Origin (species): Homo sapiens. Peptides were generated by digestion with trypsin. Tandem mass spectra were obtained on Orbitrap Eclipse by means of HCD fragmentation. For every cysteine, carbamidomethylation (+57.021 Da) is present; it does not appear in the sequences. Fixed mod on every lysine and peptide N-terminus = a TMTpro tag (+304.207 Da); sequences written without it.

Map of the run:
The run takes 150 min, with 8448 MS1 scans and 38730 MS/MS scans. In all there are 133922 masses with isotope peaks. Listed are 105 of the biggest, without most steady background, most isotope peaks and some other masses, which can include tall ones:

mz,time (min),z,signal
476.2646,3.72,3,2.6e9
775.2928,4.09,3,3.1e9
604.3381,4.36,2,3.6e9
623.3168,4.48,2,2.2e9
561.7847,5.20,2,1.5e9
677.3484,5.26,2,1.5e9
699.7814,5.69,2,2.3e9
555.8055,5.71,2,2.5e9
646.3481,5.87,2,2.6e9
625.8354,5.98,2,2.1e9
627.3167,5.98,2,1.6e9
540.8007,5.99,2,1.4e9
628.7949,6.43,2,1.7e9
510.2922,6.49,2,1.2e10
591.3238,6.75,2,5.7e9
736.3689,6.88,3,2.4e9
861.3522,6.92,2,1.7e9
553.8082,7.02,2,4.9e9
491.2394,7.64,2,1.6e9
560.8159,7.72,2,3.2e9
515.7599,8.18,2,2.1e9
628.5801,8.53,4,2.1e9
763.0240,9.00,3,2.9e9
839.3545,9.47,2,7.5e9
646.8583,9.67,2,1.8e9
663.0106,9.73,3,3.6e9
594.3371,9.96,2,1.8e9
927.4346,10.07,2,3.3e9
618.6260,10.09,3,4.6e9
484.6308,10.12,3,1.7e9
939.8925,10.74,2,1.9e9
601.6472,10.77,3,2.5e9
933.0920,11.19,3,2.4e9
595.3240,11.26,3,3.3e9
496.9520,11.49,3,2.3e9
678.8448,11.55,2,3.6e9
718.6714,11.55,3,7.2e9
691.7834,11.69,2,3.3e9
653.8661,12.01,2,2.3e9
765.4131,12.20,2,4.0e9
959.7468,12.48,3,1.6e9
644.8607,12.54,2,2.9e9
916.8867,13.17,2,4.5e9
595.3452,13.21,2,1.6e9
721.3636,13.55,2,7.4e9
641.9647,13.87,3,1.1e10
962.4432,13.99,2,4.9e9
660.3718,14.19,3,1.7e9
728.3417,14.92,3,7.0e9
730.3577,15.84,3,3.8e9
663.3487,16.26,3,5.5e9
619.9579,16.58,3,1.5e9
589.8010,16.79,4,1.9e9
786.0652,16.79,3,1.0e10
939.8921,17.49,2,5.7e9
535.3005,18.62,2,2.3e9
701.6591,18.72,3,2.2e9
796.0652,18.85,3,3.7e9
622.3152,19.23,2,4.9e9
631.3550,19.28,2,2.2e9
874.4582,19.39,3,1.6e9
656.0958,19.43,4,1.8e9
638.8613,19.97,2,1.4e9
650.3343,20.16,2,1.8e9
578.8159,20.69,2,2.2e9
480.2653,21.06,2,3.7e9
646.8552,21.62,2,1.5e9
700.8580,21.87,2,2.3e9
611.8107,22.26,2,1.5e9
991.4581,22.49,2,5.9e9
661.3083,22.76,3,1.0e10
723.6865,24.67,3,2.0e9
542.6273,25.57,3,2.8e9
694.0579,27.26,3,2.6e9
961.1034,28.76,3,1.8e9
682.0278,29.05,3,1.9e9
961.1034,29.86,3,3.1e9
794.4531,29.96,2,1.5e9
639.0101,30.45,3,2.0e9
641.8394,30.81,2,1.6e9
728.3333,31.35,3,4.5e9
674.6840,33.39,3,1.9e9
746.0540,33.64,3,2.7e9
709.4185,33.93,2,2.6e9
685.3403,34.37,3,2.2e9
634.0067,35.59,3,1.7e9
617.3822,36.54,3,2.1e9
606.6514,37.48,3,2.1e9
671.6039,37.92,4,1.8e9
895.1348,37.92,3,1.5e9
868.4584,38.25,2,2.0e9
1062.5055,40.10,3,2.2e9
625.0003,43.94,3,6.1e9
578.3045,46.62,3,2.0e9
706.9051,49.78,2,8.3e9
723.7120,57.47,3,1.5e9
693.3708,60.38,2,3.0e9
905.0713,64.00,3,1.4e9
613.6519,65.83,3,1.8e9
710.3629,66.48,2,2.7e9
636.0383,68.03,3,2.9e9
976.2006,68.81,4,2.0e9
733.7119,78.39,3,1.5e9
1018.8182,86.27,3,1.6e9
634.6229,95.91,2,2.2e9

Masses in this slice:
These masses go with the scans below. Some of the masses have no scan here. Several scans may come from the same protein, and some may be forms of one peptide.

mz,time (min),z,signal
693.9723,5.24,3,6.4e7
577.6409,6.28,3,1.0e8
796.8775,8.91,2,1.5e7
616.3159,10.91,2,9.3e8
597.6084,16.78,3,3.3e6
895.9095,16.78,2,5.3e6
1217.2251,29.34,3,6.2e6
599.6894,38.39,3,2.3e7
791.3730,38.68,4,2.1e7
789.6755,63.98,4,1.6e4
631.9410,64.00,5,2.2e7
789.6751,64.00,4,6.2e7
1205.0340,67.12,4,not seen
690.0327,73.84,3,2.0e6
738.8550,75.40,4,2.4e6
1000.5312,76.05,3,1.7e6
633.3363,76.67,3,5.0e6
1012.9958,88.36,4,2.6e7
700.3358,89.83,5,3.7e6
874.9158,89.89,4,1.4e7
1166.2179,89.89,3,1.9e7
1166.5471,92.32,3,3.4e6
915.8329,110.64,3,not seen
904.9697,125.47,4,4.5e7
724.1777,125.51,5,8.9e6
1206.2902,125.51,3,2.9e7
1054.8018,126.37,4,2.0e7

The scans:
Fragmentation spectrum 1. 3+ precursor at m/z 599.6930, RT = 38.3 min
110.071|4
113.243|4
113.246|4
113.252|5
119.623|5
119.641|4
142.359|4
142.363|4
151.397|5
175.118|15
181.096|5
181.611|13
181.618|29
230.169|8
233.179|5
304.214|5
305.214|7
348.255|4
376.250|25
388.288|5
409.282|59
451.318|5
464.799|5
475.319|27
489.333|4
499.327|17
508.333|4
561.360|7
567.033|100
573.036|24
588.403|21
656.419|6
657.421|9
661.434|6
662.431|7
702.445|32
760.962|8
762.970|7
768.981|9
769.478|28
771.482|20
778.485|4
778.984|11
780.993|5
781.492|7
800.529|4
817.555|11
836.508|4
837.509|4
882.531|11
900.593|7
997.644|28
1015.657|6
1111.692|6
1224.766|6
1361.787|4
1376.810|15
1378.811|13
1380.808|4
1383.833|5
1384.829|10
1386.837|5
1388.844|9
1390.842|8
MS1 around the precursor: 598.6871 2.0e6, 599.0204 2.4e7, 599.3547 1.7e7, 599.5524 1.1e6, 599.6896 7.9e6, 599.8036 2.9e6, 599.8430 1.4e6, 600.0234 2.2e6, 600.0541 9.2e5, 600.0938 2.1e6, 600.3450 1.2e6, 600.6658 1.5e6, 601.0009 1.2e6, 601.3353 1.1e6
Assignment: AVLNPT[+79.9663]PIKR
Confidence in the match: 99%
Runners-up: none close
From: Rho-related GTP-binding protein RhoG (RHOG, P84095)
Peak identities:
y1 175.12
y2^2 304.21
y4 817.56
y4^2 409.28
b1 376.25
b2 475.32
b3 588.40
b4 702.45
y4-NH3 800.53
y5-H3PO4 900.59
y6-H3PO4 997.64
y6-H3PO4^2 499.33
y7-H3PO4 1111.69
y8-H3PO4 1224.77
b5-H2O 781.49
b6-H3PO4 882.53
a1 348.26
p-H3PO4^3 567.03
cleaved tag 305.21

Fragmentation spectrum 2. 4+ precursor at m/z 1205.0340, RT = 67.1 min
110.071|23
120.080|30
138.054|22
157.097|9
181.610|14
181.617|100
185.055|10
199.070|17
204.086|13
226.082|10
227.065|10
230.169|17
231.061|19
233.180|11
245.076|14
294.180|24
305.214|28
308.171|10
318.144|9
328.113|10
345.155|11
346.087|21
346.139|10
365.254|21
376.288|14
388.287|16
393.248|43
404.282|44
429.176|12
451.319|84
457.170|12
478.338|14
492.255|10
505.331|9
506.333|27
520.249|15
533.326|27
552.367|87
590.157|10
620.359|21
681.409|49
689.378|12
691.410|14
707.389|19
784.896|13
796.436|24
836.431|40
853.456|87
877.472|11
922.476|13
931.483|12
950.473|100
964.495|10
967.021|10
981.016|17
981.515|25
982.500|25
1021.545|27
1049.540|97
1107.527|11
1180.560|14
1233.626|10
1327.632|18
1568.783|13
Assignment: VESSENVPSPTHPPVVINAADDDEDDDDQFS[+79.9663]EEGDETK
Confidence in the match: 90%
Runners-up: none close
From: Zinc finger CCCH domain-containing protein 11A (ZC3H11A, O75152)
Peak identities:
y1 451.32
y2 552.37
y3 681.41
y4 796.44
y5 853.46
y6 982.50
b1 404.28
b2 533.33
b3 620.36
b4 707.39
b5 836.43
b6 950.47
b7 1049.54
b9 1233.63
b12 1568.78
b12^2 784.90
b15^2 931.48
b16^2 981.02
y6-H2O 964.50
y9-H3PO4 1327.63
b4-H2O 689.38
b15-H2O^2 922.48
a1 376.29
a2 505.33
a7 1021.55
int. DE-H2O 227.07
int. DD 231.06
int. DE 245.08
int. PPV 294.18
int. DDD 346.09
int. PPVV 393.25
int. PPVVI 506.33
int. PSPTH 520.25
imm(H) 110.07
imm(F) 120.08
cleaved tag 305.21
b16^2 M+1 981.52

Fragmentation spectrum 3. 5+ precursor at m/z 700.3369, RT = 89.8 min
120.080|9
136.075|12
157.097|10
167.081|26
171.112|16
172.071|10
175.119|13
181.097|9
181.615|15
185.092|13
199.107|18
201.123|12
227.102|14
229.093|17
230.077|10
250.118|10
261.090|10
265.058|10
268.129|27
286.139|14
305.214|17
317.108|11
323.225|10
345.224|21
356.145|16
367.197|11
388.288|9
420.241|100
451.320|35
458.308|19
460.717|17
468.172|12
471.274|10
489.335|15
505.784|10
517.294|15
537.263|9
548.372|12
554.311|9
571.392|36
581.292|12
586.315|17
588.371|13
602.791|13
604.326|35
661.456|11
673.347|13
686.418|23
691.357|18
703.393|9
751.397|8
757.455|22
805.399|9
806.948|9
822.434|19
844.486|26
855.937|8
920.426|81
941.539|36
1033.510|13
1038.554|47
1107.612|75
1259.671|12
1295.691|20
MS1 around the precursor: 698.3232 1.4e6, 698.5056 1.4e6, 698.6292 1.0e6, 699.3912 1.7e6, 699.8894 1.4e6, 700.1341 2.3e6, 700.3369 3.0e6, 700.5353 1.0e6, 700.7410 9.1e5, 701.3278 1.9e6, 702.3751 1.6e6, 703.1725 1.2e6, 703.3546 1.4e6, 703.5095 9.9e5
Assignment: DPSSNDINGGMEPTPSTVSTPS[+79.9663]PSADLLGLR via the M+1 peak
Confidence in the match: 99%
Runners-up: none close
From: AP-2 complex subunit alpha-1 (AP2A1, O95782)
Peak identities:
y1 175.12
y3 345.22
y4 458.31
y5 571.39
y6 686.42
y7 757.46
y8 844.49
y9 941.54
y9^2 471.27
b1 420.24
b2 517.29
b3 604.33
b4 691.36
b5 805.40
b6 920.43
b7 1033.51
y10-H3PO4^2 505.78
y11-H3PO4 1107.61
y11-H3PO4^2 554.31
y13-H3PO4 1295.69
b3-H2O 586.32
b4-H2O 673.35
int. PS-CO 157.10
int. PS-H2O 167.08
int. LG 171.11
int. NG 172.07
int. PT-H2O 181.10
int. PS 185.09
int. PT 199.11
int. TV 201.12
int. EP 227.10
int. NGG 229.09
int. ND 230.08
int. ME 261.09
int. PS[+79.9663] 265.06
int. TPS-H2O 268.13
int. TPS 286.14
int. SND 317.11
cleaved tag 305.21

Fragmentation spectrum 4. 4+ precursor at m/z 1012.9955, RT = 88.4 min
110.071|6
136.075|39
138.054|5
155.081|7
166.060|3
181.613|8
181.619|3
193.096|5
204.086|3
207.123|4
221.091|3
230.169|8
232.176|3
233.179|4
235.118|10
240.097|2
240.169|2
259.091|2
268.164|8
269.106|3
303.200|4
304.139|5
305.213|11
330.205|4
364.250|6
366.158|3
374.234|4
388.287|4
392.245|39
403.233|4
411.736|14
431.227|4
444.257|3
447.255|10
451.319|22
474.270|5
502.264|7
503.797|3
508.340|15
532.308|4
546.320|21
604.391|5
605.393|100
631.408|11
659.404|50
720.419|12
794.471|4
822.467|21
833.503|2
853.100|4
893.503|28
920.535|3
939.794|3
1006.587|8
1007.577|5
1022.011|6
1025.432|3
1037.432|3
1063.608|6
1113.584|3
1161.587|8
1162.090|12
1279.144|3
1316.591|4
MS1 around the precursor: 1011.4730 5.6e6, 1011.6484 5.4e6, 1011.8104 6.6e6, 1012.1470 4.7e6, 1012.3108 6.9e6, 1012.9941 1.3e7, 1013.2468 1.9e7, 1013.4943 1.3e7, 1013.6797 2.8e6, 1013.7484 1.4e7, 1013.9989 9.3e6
Assignment: SPGLYAIGYEECIERPLS[+79.9663]PHMEQSSLDPGK
Confidence in the match: 98%
Runners-up: none close
From: Myb/SANT-like DNA-binding domain-containing protein 2 (MSANTD2, Q6P1R3)
Peak identities:
y1 451.32
y2 508.34
y3 605.39
y3^2 303.20
y4 720.42
y5 833.50
y6 920.54
b1 392.25
b3 546.32
b4 659.40
b5 822.47
b6 893.50
b7 1006.59
b8 1063.61
b15^2 1022.01
b18-H3PO4^2 1161.59
a1 364.25
a4 631.41
a5 794.47
int. PG 155.08
int. GY-CO 193.10
int. PH-CO 207.12
int. GY 221.09
int. PH 235.12
int. EE 259.09
int. PGL 268.16
int. HM 269.11
int. PHM 366.16
int. PGLY 431.23
int. PGLYA 502.26
imm(H) 110.07
imm(Y) 136.08
cleaved tag 305.21
b18-H3PO4^2 M+1 1162.09

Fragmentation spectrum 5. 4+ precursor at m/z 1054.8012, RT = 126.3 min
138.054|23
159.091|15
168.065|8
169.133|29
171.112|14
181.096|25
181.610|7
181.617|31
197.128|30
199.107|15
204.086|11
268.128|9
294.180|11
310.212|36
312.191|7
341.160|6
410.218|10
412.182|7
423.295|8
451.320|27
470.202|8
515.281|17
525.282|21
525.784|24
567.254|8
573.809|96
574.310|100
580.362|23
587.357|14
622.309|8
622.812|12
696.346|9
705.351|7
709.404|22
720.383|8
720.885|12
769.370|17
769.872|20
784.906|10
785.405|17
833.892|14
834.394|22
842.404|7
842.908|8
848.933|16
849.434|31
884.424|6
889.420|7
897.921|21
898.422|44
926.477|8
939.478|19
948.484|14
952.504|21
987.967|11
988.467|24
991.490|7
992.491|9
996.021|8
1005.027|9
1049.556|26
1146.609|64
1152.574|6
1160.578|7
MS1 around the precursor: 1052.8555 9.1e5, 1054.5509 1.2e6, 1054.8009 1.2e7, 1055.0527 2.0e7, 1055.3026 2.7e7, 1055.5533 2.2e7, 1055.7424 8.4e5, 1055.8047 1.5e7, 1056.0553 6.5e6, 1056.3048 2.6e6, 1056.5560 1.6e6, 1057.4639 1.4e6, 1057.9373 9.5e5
Assignment: RGS[+79.9663]LQAYTFEEQPTLPVLLPTSSGLPPGWEEK
Confidence in the match: 90%
Runners-up: none close
From: E3 ubiquitin-protein ligase NEDD4 (NEDD4, P46934)
Peak identities:
y1 451.32
y2 580.36
y3 709.40
y5 952.50
y6 1049.56
y6^2 525.28
y7 1146.61
y7^2 573.81
b5 926.48
b7 1160.58
b10^2 769.37
b11^2 833.89
b12^2 897.92
b3-H3PO4 587.36
b3-H3PO4^2 294.18
b8-H2O^2 622.31
b10-H3PO4^2 720.38
b11-H3PO4^2 784.91
b12-H3PO4^2 848.93
b14-H2O^2 987.97
b14-NH3^2 988.47
int. PV-CO 169.13
int. GL 171.11
int. PT-H2O 181.10
int. PV 197.13
int. PT 199.11
int. LPV 310.21
int. PTL 312.19
int. PGW 341.16
int. LPVL 423.30
int. PGWE 470.20
int. PPGWE 567.25
imm(W) 159.09
y6^2 M+1 525.78
y7^2 M+1 574.31
b8-H2O^2 M+1 622.81
b10-H3PO4^2 M+1 720.89
b10^2 M+1 769.87
b11-H3PO4^2 M+1 785.41
b11^2 M+1 834.39
b12-H3PO4^2 M+1 849.43
b12^2 M+1 898.42

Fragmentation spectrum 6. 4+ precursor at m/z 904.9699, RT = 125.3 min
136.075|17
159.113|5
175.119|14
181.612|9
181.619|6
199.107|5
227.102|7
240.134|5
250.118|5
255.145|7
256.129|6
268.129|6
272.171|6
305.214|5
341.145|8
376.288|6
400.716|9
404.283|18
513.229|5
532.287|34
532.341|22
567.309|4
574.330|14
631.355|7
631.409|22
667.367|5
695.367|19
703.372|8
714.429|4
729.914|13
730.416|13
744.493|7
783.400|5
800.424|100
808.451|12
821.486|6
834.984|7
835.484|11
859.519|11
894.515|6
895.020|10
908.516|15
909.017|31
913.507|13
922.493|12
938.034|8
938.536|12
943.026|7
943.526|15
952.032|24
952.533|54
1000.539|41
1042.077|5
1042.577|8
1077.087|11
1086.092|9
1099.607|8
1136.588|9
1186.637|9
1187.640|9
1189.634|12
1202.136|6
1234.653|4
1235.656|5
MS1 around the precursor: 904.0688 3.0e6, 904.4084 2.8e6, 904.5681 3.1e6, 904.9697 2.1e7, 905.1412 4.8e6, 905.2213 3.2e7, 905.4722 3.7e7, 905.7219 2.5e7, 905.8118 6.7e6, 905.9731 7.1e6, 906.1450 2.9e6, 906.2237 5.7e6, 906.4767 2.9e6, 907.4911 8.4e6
Assignment: VQVLDTNDLRPLFS[+79.9663]PTSYSVSLPENTAIR
Confidence in the match: 55%
Runners-up: VQVLDTNDLRPLFSPT[+79.9663]SYSVSLPENTAIR (confidence 20%); VQVLDTNDLRPLFSPTS[+79.9663]YSVSLPENTAIR (confidence 10%); VQVLDTNDLRPLFSPTSY[+79.9663]SVSLPENTAIR (confidence 10%)
Too few site-determining ions to place the modification firmly.
From: Protocadherin Fat 1 (FAT1, Q14517)
Peak identities (top candidate):
y1 175.12
y5 574.33
y6 703.37
y7 800.42
y7^2 400.72
y8 913.51
y9 1000.54
y10 1099.61
y11 1186.64
b1 404.28
b2 532.34
b3 631.41
b4 744.49
b5 859.52
b8 1189.63
b10^2 729.91
b12^2 834.98
b13^2 908.52
y7-NH3 783.40
b14-H3PO4^2 943.03
b16-H3PO4^2 1042.08
a1 376.29
int. PT 199.11
int. PE 227.10
int. PEN 341.15
int. PENTA 513.23
imm(Y) 136.08
cleaved tag 305.21
b10^2 M+1 730.42
b12^2 M+1 835.48
b13^2 M+1 909.02
b16-H3PO4^2 M+1 1042.58
y11 M+1 1187.64
Likely co-fragmented peptide: FDGALNVDLTEFQTNLVPYPR/3 at m/z 905.14, with y2 272.17, y4 532.29, b2 567.31, y5 631.36, b4 695.37, b5 808.45, b6 922.49, b8 1136.59, y10 1234.65

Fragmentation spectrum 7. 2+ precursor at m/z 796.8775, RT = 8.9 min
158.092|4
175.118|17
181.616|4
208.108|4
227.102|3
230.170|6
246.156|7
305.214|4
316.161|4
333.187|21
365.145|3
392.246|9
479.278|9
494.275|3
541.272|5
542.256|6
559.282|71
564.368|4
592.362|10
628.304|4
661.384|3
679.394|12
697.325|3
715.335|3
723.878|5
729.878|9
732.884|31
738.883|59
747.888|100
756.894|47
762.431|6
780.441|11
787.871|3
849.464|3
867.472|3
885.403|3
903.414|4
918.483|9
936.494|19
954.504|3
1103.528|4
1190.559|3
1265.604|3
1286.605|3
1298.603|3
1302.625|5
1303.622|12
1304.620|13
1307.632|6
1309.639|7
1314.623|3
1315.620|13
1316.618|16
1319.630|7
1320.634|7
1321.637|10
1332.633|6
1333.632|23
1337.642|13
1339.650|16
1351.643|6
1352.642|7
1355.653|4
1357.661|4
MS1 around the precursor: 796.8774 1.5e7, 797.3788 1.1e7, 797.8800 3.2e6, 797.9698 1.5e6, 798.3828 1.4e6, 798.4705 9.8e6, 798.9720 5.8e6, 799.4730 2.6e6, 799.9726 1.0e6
Assignment: SSLSTSS[+79.9663]PESAR
Confidence in the match: 99%
Runners-up: none close
From: PACRG-like protein (PACRGL, Q8N7B6)
Peak identities:
y1 175.12
y2 246.16
y3 333.19
y5 559.28
b1 392.25
b2 479.28
b3 592.36
b4 679.39
b5 780.44
b6 867.47
y1-NH3 158.09
y3-NH3 316.16
y5-H2O 541.27
y5-NH3 542.26
y6-H3PO4 628.30
y7-H3PO4 715.34
y9-H3PO4 903.41
y11-H3PO4 1103.53
b4-H2O 661.38
b5-H2O 762.43
b6-H2O 849.46
b7-H3PO4 936.49
a3 564.37
p-H3PO4^2 747.89
p-H2O^2 787.87
int. PE 227.10
cleaved tag 305.21

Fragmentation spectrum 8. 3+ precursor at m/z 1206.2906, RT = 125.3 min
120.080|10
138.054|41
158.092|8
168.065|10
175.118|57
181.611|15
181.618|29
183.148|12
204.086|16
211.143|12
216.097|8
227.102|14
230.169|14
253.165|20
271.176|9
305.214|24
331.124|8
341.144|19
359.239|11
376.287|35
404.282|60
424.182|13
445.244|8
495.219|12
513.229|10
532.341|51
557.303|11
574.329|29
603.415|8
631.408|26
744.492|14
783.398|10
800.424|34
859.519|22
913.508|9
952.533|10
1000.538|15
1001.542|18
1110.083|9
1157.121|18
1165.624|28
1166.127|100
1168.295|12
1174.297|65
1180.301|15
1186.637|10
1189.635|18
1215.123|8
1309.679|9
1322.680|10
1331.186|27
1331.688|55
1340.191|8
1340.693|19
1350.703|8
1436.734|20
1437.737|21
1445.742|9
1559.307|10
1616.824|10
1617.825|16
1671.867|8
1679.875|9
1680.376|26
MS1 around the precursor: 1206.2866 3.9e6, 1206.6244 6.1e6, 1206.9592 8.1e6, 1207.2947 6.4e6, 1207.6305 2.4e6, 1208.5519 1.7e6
Assignment: VQVLDTNDLRPLFS[+79.9663]PTSYSVSLPENTAIR
Confidence in the match: 75%
Runners-up: VQVLDTNDLRPLFSPT[+79.9663]SYSVSLPENTAIR (confidence 20%)
Too few site-determining ions to place the modification firmly.
From: Protocadherin Fat 1 (FAT1, Q14517)
Peak identities (top candidate):
y1 175.12
y3 359.24
y5 574.33
y7 800.42
y8 913.51
y9 1000.54
y11 1186.64
y13 1436.73
b1 404.28
b2 532.34
b3 631.41
b4 744.49
b5 859.52
b8 1189.64
y1-NH3 158.09
y2-NH3 271.18
y5-NH3 557.30
y7-NH3 783.40
y12-H2O 1331.69
y15-H2O 1616.82
y21-H3PO4^2 1165.62
a1 376.29
a3 603.42
int. PL-CO 183.15
int. PL 211.14
int. TN 216.10
int. PE 227.10
int. DTN 331.12
int. PEN 341.14
int. PENTA 513.23
imm(F) 120.08
cleaved tag 305.21
y9 M+1 1001.54
y13 M+1 1437.74
y15-H2O M+1 1617.83

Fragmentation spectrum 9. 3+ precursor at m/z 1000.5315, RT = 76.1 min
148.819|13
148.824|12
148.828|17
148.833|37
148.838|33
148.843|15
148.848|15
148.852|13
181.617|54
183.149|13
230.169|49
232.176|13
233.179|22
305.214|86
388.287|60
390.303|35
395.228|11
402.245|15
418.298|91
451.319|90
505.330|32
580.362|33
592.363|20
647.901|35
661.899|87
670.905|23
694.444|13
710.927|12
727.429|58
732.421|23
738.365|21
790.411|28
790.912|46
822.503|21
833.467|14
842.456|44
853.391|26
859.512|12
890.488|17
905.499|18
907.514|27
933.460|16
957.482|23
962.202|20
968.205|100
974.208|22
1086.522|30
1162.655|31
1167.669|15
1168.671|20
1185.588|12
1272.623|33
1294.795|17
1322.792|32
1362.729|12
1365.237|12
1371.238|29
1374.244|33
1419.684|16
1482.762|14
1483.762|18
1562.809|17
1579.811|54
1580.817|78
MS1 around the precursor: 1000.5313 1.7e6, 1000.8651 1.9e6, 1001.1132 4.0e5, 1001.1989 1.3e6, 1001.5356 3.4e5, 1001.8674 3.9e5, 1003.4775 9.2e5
Assignment: LSSAS[+79.9663]TGKPPLSVEDDFEK
Confidence in the match: 80%
Runners-up: LSSAST[+79.9663]GKPPLSVEDDFEK (confidence 10%); LSS[+79.9663]ASTGKPPLSVEDDFEK (confidence 5%)
Too few site-determining ions to place the modification firmly.
From: Zinc finger CCCH domain-containing protein 11A (ZC3H11A, O75152) (or a close relative)
Peak identities (top candidate):
y1 451.32
y2 580.36
y3 727.43
y4 842.46
y5 957.48
y6 1086.52
y7 1185.59
y8 1272.62
y10 1482.76
y11 1579.81
y11^2 790.41
b1 418.30
b2 505.33
b3 592.36
b5-H3PO4 732.42
b6-H3PO4 833.47
b7-H3PO4 890.49
b8-H3PO4 1322.79
b8-H3PO4^2 661.90
a1 390.30
int. PPLS 395.23
cleaved tag 305.21
y11^2 M+1 790.91
y10 M+1 1483.76
y11 M+1 1580.82

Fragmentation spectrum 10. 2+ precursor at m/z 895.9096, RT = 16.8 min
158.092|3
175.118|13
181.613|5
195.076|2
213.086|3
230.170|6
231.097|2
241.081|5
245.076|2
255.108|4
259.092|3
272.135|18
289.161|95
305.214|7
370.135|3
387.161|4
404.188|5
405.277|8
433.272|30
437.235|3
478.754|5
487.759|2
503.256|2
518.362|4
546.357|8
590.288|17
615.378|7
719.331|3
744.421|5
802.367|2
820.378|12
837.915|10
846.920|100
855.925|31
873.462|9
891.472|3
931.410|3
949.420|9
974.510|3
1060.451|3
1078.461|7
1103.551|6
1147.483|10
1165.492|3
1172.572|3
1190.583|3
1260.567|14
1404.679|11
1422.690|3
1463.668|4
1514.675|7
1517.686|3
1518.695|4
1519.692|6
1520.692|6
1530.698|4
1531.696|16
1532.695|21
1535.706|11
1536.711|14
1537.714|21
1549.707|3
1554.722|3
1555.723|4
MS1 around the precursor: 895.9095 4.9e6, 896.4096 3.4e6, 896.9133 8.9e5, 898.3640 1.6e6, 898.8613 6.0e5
Assignment: QIS[+79.9663]EETESVDNR
Confidence in the match: 99%
Runners-up: none close
From: E3 ubiquitin-protein ligase NEDD4 (NEDD4, P46934)
Peak identities:
y1 175.12
y2 289.16
y3 404.19
y4 503.26
y5 590.29
y6 719.33
y7 820.38
y8 949.42
y9 1078.46
b1 433.27
b2 546.36
y1-NH3 158.09
y2-NH3 272.14
y3-NH3 387.16
y7-H2O 802.37
y8-H2O 931.41
y9-H2O 1060.45
y10-H3PO4 1147.48
y11-H3PO4 1260.57
b3-H3PO4 615.38
b4-H3PO4 744.42
b5-H3PO4 873.46
b6-H3PO4 974.51
b7-H3PO4 1103.55
b8-H3PO4 1190.58
b10-H3PO4 1404.68
a1 405.28
a2 518.36
p-H3PO4^2 846.92
int. ET-H2O 213.09
int. ET 231.10
int. EE-H2O 241.08
int. EE 259.09
cleaved tag 305.21

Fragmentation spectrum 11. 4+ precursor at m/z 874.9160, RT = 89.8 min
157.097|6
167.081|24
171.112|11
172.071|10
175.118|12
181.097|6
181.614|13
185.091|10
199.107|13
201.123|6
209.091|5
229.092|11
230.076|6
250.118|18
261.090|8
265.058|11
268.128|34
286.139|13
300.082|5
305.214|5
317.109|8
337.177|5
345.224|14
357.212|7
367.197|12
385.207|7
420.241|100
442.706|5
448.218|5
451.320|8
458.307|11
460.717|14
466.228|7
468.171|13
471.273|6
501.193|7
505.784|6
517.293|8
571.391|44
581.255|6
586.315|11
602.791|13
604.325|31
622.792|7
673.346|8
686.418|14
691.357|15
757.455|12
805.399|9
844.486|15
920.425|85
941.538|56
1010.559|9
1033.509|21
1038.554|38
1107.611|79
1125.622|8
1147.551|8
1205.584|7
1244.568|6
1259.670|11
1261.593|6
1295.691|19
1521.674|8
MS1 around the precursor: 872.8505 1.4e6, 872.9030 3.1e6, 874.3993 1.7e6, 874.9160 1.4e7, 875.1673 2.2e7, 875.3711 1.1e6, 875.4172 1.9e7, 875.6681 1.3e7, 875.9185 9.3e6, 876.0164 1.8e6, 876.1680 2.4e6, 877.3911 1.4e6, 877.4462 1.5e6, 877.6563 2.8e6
Assignment: DPSSNDINGGMEPTPSTVSTPS[+79.9663]PSADLLGLR
Confidence in the match: 99%
Runners-up: none close
From: AP-2 complex subunit alpha-1 (AP2A1, O95782)
Peak identities:
y1 175.12
y3 345.22
y4 458.31
y5 571.39
y6 686.42
y7 757.46
y8 844.49
y9 941.54
y9^2 471.27
y11 1205.58
b1 420.24
b2 517.29
b3 604.33
b4 691.36
b5 805.40
b6 920.43
b7 1033.51
b8 1147.55
b10 1261.59
b12 1521.67
y10-H3PO4 1010.56
y10-H3PO4^2 505.78
y11-H3PO4 1107.61
y13-H3PO4 1295.69
b3-H2O 586.32
b4-H2O 673.35
b10-NH3 1244.57
int. PS-CO 157.10
int. PS-H2O 167.08
int. LG 171.11
int. NG 172.07
int. PT-H2O 181.10
int. PS 185.09
int. PT 199.11
int. TV 201.12
int. NGG 229.09
int. ND 230.08
int. ME 261.09
int. PS[+79.9663] 265.06
int. TPS-H2O 268.13
int. TPS 286.14
int. SND 317.11
int. PSTV 385.21
int. PSSND 501.19
cleaved tag 305.21

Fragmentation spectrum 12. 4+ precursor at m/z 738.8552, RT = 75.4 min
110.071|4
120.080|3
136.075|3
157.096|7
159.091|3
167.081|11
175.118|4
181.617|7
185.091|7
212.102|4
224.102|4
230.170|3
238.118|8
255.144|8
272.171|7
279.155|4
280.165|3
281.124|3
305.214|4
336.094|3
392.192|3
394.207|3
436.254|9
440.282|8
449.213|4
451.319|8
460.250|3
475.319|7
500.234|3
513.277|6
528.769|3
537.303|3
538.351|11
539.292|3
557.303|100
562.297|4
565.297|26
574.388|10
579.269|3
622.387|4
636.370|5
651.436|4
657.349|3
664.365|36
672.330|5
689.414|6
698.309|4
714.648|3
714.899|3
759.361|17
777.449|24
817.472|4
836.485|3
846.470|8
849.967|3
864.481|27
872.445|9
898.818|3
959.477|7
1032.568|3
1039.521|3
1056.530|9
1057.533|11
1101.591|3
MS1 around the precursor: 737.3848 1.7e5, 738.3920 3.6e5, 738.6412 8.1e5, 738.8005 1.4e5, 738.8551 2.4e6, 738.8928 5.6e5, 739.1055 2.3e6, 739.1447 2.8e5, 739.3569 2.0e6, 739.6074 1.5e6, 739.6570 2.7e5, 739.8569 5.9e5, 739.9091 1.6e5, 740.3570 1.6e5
Assignment: MEVLSPAS[+79.9663]PGGLSDGNPSLSDPSTPR
Confidence in the match: 85%
Runners-up: MEVLSPASPGGLS[+79.9663]DGNPSLSDPSTPR (confidence 15%)
Too few site-determining ions to place the modification firmly.
From: Myb/SANT-like DNA-binding domain-containing protein 2 (MSANTD2, Q6P1R3)
Peak identities (top candidate):
y1 175.12
y2 272.17
y4 460.25
y5 557.30
y5^2 279.16
y6 672.33
y7 759.36
y8 872.45
y9 959.48
y10 1056.53
y10^2 528.77
b1 436.25
b2 565.30
b3 664.37
b4 777.45
b5 864.48
b7 1032.57
y2-NH3 255.14
y5-H2O 539.29
b5-H2O 846.47
b8-H3PO4 1101.59
a2 537.30
a3 636.37
a5 836.49
int. SP-CO 157.10
int. SP-H2O 167.08
int. SP 185.09
int. NP 212.10
int. PAS[+79.9663] 336.09
int. PSLSD 500.23
cleaved tag 305.21
y10 M+1 1057.53

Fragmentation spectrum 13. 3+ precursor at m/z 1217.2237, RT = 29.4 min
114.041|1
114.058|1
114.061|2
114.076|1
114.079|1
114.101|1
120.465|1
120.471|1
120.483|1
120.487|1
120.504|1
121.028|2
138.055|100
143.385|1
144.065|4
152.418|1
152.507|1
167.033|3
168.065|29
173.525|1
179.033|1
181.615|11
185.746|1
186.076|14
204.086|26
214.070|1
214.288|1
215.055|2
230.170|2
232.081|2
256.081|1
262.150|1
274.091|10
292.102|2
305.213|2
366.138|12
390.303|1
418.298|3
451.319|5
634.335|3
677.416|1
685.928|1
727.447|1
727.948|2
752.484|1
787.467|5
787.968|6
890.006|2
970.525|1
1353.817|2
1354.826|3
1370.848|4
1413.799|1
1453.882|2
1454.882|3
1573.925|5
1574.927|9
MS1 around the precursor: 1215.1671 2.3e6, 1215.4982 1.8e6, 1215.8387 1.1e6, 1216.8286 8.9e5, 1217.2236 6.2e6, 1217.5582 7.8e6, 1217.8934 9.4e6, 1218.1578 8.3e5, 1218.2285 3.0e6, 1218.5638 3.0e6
Assignment: unidentified

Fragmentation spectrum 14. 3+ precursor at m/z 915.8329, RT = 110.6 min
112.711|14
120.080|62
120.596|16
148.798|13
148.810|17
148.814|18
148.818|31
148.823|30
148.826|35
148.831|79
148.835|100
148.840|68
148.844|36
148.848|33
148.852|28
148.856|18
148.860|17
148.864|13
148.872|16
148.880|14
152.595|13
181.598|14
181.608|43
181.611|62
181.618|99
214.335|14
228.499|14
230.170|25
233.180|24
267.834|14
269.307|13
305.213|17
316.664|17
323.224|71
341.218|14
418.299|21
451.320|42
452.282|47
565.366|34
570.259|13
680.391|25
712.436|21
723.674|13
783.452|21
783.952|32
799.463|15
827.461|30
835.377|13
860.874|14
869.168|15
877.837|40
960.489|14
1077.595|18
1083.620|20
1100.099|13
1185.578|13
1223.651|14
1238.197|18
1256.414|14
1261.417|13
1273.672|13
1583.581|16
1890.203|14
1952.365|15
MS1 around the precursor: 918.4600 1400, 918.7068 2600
Assignment: no reliable match

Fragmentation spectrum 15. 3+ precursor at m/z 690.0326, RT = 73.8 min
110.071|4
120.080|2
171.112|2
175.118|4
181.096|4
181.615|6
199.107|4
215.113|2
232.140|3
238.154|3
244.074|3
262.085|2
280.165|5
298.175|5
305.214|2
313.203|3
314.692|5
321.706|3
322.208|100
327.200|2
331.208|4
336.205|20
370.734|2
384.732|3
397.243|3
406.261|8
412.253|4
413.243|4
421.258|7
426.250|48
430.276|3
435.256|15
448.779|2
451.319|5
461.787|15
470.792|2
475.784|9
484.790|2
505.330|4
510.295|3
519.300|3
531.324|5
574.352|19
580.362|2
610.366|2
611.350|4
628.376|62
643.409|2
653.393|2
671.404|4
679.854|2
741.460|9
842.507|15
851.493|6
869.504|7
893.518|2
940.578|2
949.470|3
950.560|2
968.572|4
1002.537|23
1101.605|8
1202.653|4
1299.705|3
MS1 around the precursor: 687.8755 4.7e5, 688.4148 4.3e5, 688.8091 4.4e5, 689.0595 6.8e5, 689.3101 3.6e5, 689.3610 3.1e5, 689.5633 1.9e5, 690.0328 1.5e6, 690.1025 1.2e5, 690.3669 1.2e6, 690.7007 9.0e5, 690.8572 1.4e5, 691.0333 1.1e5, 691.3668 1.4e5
Assignment: TVS[+79.9663]PPTVCTIPTVVGR
Confidence in the match: 99%
Runners-up: none close
From: Poly(A) polymerase gamma (PAPOLG, Q9BWT3)
Peak identities:
y1 175.12
y2 232.14
y3 331.21
y4 430.28
y5 531.32
y6 628.38
y6^2 314.69
y7 741.46
y8 842.51
y9 1002.54
y10 1101.61
y11 1202.65
y12 1299.71
b1 406.26
b2 505.33
y2-NH3 215.11
y6-H2O 610.37
y6-NH3 611.35
b3-H3PO4 574.35
b4-H3PO4 671.40
b6-H3PO4 869.50
b6-H2O 949.47
b7-H3PO4 968.57
int. PTV-H2O 280.17
int. PTV 298.18
int. PTVV 397.24
cleaved tag 305.21

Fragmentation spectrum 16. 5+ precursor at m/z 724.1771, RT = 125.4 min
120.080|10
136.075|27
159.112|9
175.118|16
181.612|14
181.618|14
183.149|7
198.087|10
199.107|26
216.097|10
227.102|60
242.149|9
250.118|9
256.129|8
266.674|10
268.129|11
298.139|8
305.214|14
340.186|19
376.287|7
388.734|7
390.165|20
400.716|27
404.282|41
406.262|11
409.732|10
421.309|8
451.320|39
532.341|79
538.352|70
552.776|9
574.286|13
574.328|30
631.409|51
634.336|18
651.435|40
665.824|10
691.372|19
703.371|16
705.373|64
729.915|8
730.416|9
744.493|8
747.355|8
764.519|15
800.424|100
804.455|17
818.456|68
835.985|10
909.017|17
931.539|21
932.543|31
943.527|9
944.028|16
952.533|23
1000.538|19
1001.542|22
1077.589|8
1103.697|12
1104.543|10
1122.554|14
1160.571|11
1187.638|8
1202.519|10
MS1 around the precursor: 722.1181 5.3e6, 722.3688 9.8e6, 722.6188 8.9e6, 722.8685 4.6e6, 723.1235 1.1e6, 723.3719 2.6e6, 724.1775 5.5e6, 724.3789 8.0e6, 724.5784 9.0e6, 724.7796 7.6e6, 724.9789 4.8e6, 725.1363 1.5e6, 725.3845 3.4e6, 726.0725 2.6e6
Assignment: VQVLDTNDLRPLFSPTSY[+79.9663]SVSLPENTAIR
Confidence in the match: 60%
Runners-up: VQVLDTNDLRPLFS[+79.9663]PTSYSVSLPENTAIR (confidence 15%); VQVLDTNDLRPLFSPTSYS[+79.9663]VSLPENTAIR (confidence 5%)
Too few site-determining ions to place the modification firmly.
From: Protocadherin Fat 1 (FAT1, Q14517), if the peptide is right
Peak identities (top candidate):
y1 175.12
y5 574.33
y6 703.37
y7 800.42
y7^2 400.72
y9 1000.54
b1 404.28
b2 532.34
b3 631.41
b4 744.49
b10^2 729.92
a1 376.29
int. LPE 340.19
imm(F) 120.08
imm(Y) 136.08
cleaved tag 305.21
b10^2 M+1 730.42
y9 M+1 1001.54

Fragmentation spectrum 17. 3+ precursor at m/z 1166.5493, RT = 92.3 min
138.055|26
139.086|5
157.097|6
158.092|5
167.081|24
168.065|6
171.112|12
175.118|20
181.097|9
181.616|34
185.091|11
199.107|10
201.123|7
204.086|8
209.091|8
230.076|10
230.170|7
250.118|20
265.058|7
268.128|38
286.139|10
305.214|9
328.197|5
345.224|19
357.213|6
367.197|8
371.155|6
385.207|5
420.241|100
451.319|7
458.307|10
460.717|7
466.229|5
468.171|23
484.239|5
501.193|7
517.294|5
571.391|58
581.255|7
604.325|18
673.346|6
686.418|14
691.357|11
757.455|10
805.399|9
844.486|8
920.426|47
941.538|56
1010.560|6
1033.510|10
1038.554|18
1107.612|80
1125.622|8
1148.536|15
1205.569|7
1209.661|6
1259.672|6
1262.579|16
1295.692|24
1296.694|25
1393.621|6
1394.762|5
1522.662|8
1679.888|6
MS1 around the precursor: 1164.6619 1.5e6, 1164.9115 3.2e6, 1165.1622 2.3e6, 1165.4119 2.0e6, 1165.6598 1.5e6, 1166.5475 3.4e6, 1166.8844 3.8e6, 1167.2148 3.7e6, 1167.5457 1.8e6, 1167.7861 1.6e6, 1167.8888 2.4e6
Relative to scan 11, the neutral mass is about 0.99 Da heavier. Shared peaks include scan 11's y1, y3, y4, y5, y6, y7, y8 and y9. Moved by the same mass: that scan's b8 to 1148.54, b10 to 1262.58, b12 to 1522.66.
Assignment: DPSSNDIN[+0.9840]GGMEPT[+79.9663]PSTVSTPSPSADLLGLR
Confidence in the match: 90%
Runners-up: none close
From: AP-2 complex subunit alpha-1 (AP2A1, O95782)
Peak identities:
y1 175.12
y3 345.22
y4 458.31
y5 571.39
y6 686.42
y7 757.46
y8 844.49
y9 941.54
y11 1125.62
b1 420.24
b2 517.29
b3 604.33
b4 691.36
b5 805.40
b6 920.43
b7 1033.51
b8 1148.54
b10 1262.58
b11 1393.62
b12 1522.66
y1-NH3 158.09
y3-NH3 328.20
y10-H2O 1010.56
y11-H2O 1107.61
y13-H2O 1295.69
y14-H2O 1394.76
y17-H2O 1679.89
b4-H2O 673.35
int. PS-CO 157.10
int. PS-H2O 167.08
int. LG 171.11
int. TP-H2O 181.10
int. PS 185.09
int. TP 199.11
int. TV 201.12
int. ND 230.08
int. IN[+0.9840]G 286.14
int. PSAD 371.16
int. PSTV 385.21
int. PSADL 484.24
int. PSSND 501.19
cleaved tag 305.21
y13-H2O M+1 1296.69

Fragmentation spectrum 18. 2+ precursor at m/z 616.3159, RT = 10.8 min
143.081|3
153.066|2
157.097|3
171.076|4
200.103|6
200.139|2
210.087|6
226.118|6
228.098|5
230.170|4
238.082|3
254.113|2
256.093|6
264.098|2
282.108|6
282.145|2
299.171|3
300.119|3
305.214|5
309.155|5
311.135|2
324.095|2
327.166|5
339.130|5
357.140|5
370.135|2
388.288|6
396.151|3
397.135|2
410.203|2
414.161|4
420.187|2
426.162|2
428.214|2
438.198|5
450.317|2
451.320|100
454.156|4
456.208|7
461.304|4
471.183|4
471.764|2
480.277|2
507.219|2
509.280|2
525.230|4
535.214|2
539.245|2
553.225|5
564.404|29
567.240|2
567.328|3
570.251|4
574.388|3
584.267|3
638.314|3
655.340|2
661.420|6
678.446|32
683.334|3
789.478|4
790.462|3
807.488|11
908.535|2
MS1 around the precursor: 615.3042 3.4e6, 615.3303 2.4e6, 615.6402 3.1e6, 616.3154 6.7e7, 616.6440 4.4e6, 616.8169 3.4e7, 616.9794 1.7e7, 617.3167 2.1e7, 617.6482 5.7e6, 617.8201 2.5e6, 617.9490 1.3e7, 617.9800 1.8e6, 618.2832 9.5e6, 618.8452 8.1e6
Assignment: unknown

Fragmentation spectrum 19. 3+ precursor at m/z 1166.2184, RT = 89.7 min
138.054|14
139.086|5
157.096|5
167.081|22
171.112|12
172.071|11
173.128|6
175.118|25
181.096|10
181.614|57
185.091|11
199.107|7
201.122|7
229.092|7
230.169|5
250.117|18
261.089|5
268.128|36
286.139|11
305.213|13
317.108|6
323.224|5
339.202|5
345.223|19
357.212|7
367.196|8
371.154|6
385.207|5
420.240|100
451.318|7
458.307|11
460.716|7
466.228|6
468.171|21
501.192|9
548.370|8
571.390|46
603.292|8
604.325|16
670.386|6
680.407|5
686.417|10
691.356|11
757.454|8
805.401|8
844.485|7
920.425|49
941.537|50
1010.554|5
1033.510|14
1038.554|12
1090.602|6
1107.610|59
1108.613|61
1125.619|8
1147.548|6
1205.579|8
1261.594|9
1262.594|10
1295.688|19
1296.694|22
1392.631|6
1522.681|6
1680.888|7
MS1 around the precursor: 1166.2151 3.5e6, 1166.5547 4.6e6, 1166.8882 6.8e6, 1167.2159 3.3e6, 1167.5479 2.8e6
Same neutral mass as scan 11, at another charge and at about the same time. Shared peaks include that scan's y3, y4, y5, y6, y7, y8, y9 and y11.
Assignment: DPSSNDINGGMEPTPSTVSTPS[+79.9663]PSADLLGLR
Confidence in the match: 98%
Runners-up: none close
From: AP-2 complex subunit alpha-1 (AP2A1, O95782)
Peak identities:
y1 175.12
y3 345.22
y4 458.31
y5 571.39
y6 686.42
y7 757.45
y8 844.49
y9 941.54
y11 1205.58
y11^2 603.29
b1 420.24
b3 604.33
b4 691.36
b5 805.40
b6 920.43
b7 1033.51
b8 1147.55
b10 1261.59
b11 1392.63
y10-H3PO4 1010.55
y11-H3PO4 1107.61
y13-H3PO4 1295.69
int. PS-CO 157.10
int. PS-H2O 167.08
int. LG 171.11
int. NG 172.07
int. TV-CO 173.13
int. PT-H2O 181.10
int. PS 185.09
int. PT 199.11
int. TV 201.12
int. NGG 229.09
int. ME 261.09
int. TPS-H2O 268.13
int. TPS 286.14
int. SND 317.11
int. PSAD 371.15
int. PSTV 385.21
int. PSSND 501.19
cleaved tag 305.21
y11-H3PO4 M+1 1108.61
b10 M+1 1262.59
y13-H3PO4 M+1 1296.69

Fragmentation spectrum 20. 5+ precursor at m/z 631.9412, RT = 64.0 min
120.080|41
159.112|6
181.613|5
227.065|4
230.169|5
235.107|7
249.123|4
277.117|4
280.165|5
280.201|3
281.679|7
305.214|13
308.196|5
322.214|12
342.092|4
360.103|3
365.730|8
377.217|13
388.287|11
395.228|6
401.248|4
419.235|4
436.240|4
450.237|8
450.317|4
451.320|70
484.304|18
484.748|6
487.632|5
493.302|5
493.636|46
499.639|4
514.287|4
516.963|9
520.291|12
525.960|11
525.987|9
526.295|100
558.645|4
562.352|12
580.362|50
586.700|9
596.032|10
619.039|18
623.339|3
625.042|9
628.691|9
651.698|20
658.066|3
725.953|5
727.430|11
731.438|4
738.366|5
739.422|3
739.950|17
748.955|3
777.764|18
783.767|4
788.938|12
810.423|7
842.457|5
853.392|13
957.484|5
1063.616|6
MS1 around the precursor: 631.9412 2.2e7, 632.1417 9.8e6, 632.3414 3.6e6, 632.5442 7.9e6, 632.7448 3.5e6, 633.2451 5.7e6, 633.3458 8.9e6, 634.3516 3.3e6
Assignment: RLS[+79.9663]SASTGKPPLSVEDDFEK
Confidence in the match: 90%
Runners-up: RLSS[+79.9663]ASTGKPPLSVEDDFEK (confidence 10%)
Too few site-determining ions to place the modification firmly.
From: Zinc finger CCCH domain-containing protein 11A (ZC3H11A, O75152) (or a close relative)
Peak identities (top candidate):
y1 451.32
y2 580.36
y3 727.43
y4 842.46
y5 957.48
b5^2 450.24
b9^2 788.94
b9^3 526.30
b10^3 558.65
b12^3 628.69
b17^3 810.42
y2-H2O 562.35
y2-H2O^2 281.68
b3-H3PO4^2 322.21
b4-H3PO4^2 365.73
b5-H3PO4^2 401.25
b6-H2O^2 484.75
b9-H3PO4^2 739.95
int. FE-CO 249.12
int. FE 277.12
int. PPL 308.20
int. EDD-H2O 342.09
int. EDD 360.10
int. PPLS 395.23
int. PPLSVE 623.34
imm(F) 120.08
cleaved tag 305.21

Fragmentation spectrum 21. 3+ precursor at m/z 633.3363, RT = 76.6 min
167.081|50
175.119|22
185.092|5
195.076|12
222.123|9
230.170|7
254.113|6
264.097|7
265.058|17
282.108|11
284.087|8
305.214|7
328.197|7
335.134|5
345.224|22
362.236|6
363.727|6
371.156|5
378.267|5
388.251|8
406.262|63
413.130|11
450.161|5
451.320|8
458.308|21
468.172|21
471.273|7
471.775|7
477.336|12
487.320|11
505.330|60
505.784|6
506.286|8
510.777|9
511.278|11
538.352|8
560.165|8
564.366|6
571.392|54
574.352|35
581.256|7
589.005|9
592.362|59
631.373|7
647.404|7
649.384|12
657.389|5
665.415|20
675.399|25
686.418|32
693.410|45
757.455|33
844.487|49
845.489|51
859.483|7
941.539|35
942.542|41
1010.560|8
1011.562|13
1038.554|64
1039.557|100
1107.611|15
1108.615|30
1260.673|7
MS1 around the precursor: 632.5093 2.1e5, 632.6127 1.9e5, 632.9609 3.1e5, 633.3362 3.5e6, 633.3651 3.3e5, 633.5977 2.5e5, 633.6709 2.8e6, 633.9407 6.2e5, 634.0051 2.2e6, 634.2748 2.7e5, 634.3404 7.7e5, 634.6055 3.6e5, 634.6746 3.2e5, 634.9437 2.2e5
Compared with scan 19, this peptide measures about 1598.65 Da lighter. The peaks in common include scan 19's y1, y3, y4, y5, y6, y7, y8 and y9.
Assignment: TVSTPS[+79.9663]PSADLLGLR
Confidence in the match: 99%
Runners-up: none close
From: AP-2 complex subunit alpha-1 (AP2A1, O95782)
Peak identities:
y1 175.12
y3 345.22
y4 458.31
y5 571.39
y6 686.42
y7 757.46
y8 844.49
y9 941.54
y9^2 471.27
b1 406.26
b2 505.33
b3 592.36
b4 693.41
y3-NH3 328.20
y10-H3PO4 1010.56
y10-H3PO4^2 505.78
y11-H3PO4 1107.61
b2-H2O 487.32
b3-H2O 574.35
b4-H2O 675.40
b6-H3PO4 859.48
a1 378.27
a2 477.34
a3 564.37
a4 665.42
int. PS-H2O 167.08
int. PS 185.09
int. PS[+79.9663] 265.06
int. PSAD 371.16
cleaved tag 305.21
y9^2 M+1 471.78
y8 M+1 845.49
y9 M+1 942.54

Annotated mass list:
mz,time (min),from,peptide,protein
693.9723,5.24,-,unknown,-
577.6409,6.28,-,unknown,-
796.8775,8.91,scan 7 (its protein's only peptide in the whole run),SSLSTSS[+79.9663]PESAR,PACRGL (rests on one peptide)
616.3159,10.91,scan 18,unknown,-
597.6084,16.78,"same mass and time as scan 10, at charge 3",QIS[+79.9663]EETESVDNR,NEDD4
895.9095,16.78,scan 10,QIS[+79.9663]EETESVDNR,NEDD4
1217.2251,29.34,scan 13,unknown,-
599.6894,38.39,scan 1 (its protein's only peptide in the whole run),AVLNPT[+79.9663]PIKR,RHOG (rests on one peptide)
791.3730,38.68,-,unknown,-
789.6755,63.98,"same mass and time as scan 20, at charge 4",RLS[+79.9663]SASTGKPPLSVEDDFEK (site uncertain),ZC3H11A (or a close relative)
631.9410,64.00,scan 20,RLS[+79.9663]SASTGKPPLSVEDDFEK (site uncertain),ZC3H11A (or a close relative)
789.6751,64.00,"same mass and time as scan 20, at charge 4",RLS[+79.9663]SASTGKPPLSVEDDFEK (site uncertain),ZC3H11A (or a close relative)
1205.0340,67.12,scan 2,VESSENVPSPTHPPVVINAADDDEDDDDQFS[+79.9663]EEGDETK,ZC3H11A
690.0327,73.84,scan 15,TVS[+79.9663]PPTVCTIPTVVGR,PAPOLG
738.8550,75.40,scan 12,MEVLSPAS[+79.9663]PGGLSDGNPSLSDPSTPR (site uncertain),MSANTD2
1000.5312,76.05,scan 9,LSSAS[+79.9663]TGKPPLSVEDDFEK (site uncertain),ZC3H11A (or a close relative)
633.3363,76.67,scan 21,TVSTPS[+79.9663]PSADLLGLR,AP2A1
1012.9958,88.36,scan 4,SPGLYAIGYEECIERPLS[+79.9663]PHMEQSSLDPGK,MSANTD2
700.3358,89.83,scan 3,DPSSNDINGGMEPTPSTVSTPS[+79.9663]PSADLLGLR via the M+1 peak,AP2A1
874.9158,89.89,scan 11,DPSSNDINGGMEPTPSTVSTPS[+79.9663]PSADLLGLR,AP2A1
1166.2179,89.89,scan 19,DPSSNDINGGMEPTPSTVSTPS[+79.9663]PSADLLGLR,AP2A1
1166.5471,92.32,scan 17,DPSSNDIN[+0.9840]GGMEPT[+79.9663]PSTVSTPSPSADLLGLR,AP2A1
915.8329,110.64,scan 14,unknown,-
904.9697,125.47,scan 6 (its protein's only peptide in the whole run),VQVLDTNDLRPLFS[+79.9663]PTSYSVSLPENTAIR (site uncertain),FAT1 (rests on one peptide)
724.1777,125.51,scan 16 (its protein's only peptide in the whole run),VQVLDTNDLRPLFSPTSY[+79.9663]SVSLPENTAIR (uncertain),"FAT1, if the peptide is right (rests on one peptide)"
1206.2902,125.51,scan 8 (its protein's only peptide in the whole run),VQVLDTNDLRPLFS[+79.9663]PTSYSVSLPENTAIR (site uncertain),FAT1 (rests on one peptide)
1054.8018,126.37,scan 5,RGS[+79.9663]LQAYTFEEQPTLPVLLPTSSGLPPGWEEK,NEDD4

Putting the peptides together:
- Scans 2, 9 and 20: 3 peptides of Zinc finger CCCH domain-containing protein 11A (ZC3H11A, O75152). These scans cover residues 141-178 and 756-775 of its 810 residues. 2 of the peptides could also come from a close relative.
- Scans 3, 11, 17, 19 and 21: 2 peptides of AP-2 complex subunit alpha-1 (AP2A1, O95782). These scans cover residues 634-664 of its 977 residues.
- Scans 4 and 12: 2 peptides of Myb/SANT-like DNA-binding domain-containing protein 2 (MSANTD2, Q6P1R3). These scans cover residues 20-45 and 419-448 of its 559 residues.
- Scans 5 and 10: 2 peptides of E3 ubiquitin-protein ligase NEDD4 (NEDD4, P46934). These scans cover residues 668-679 and 745-776 of its 1319 residues.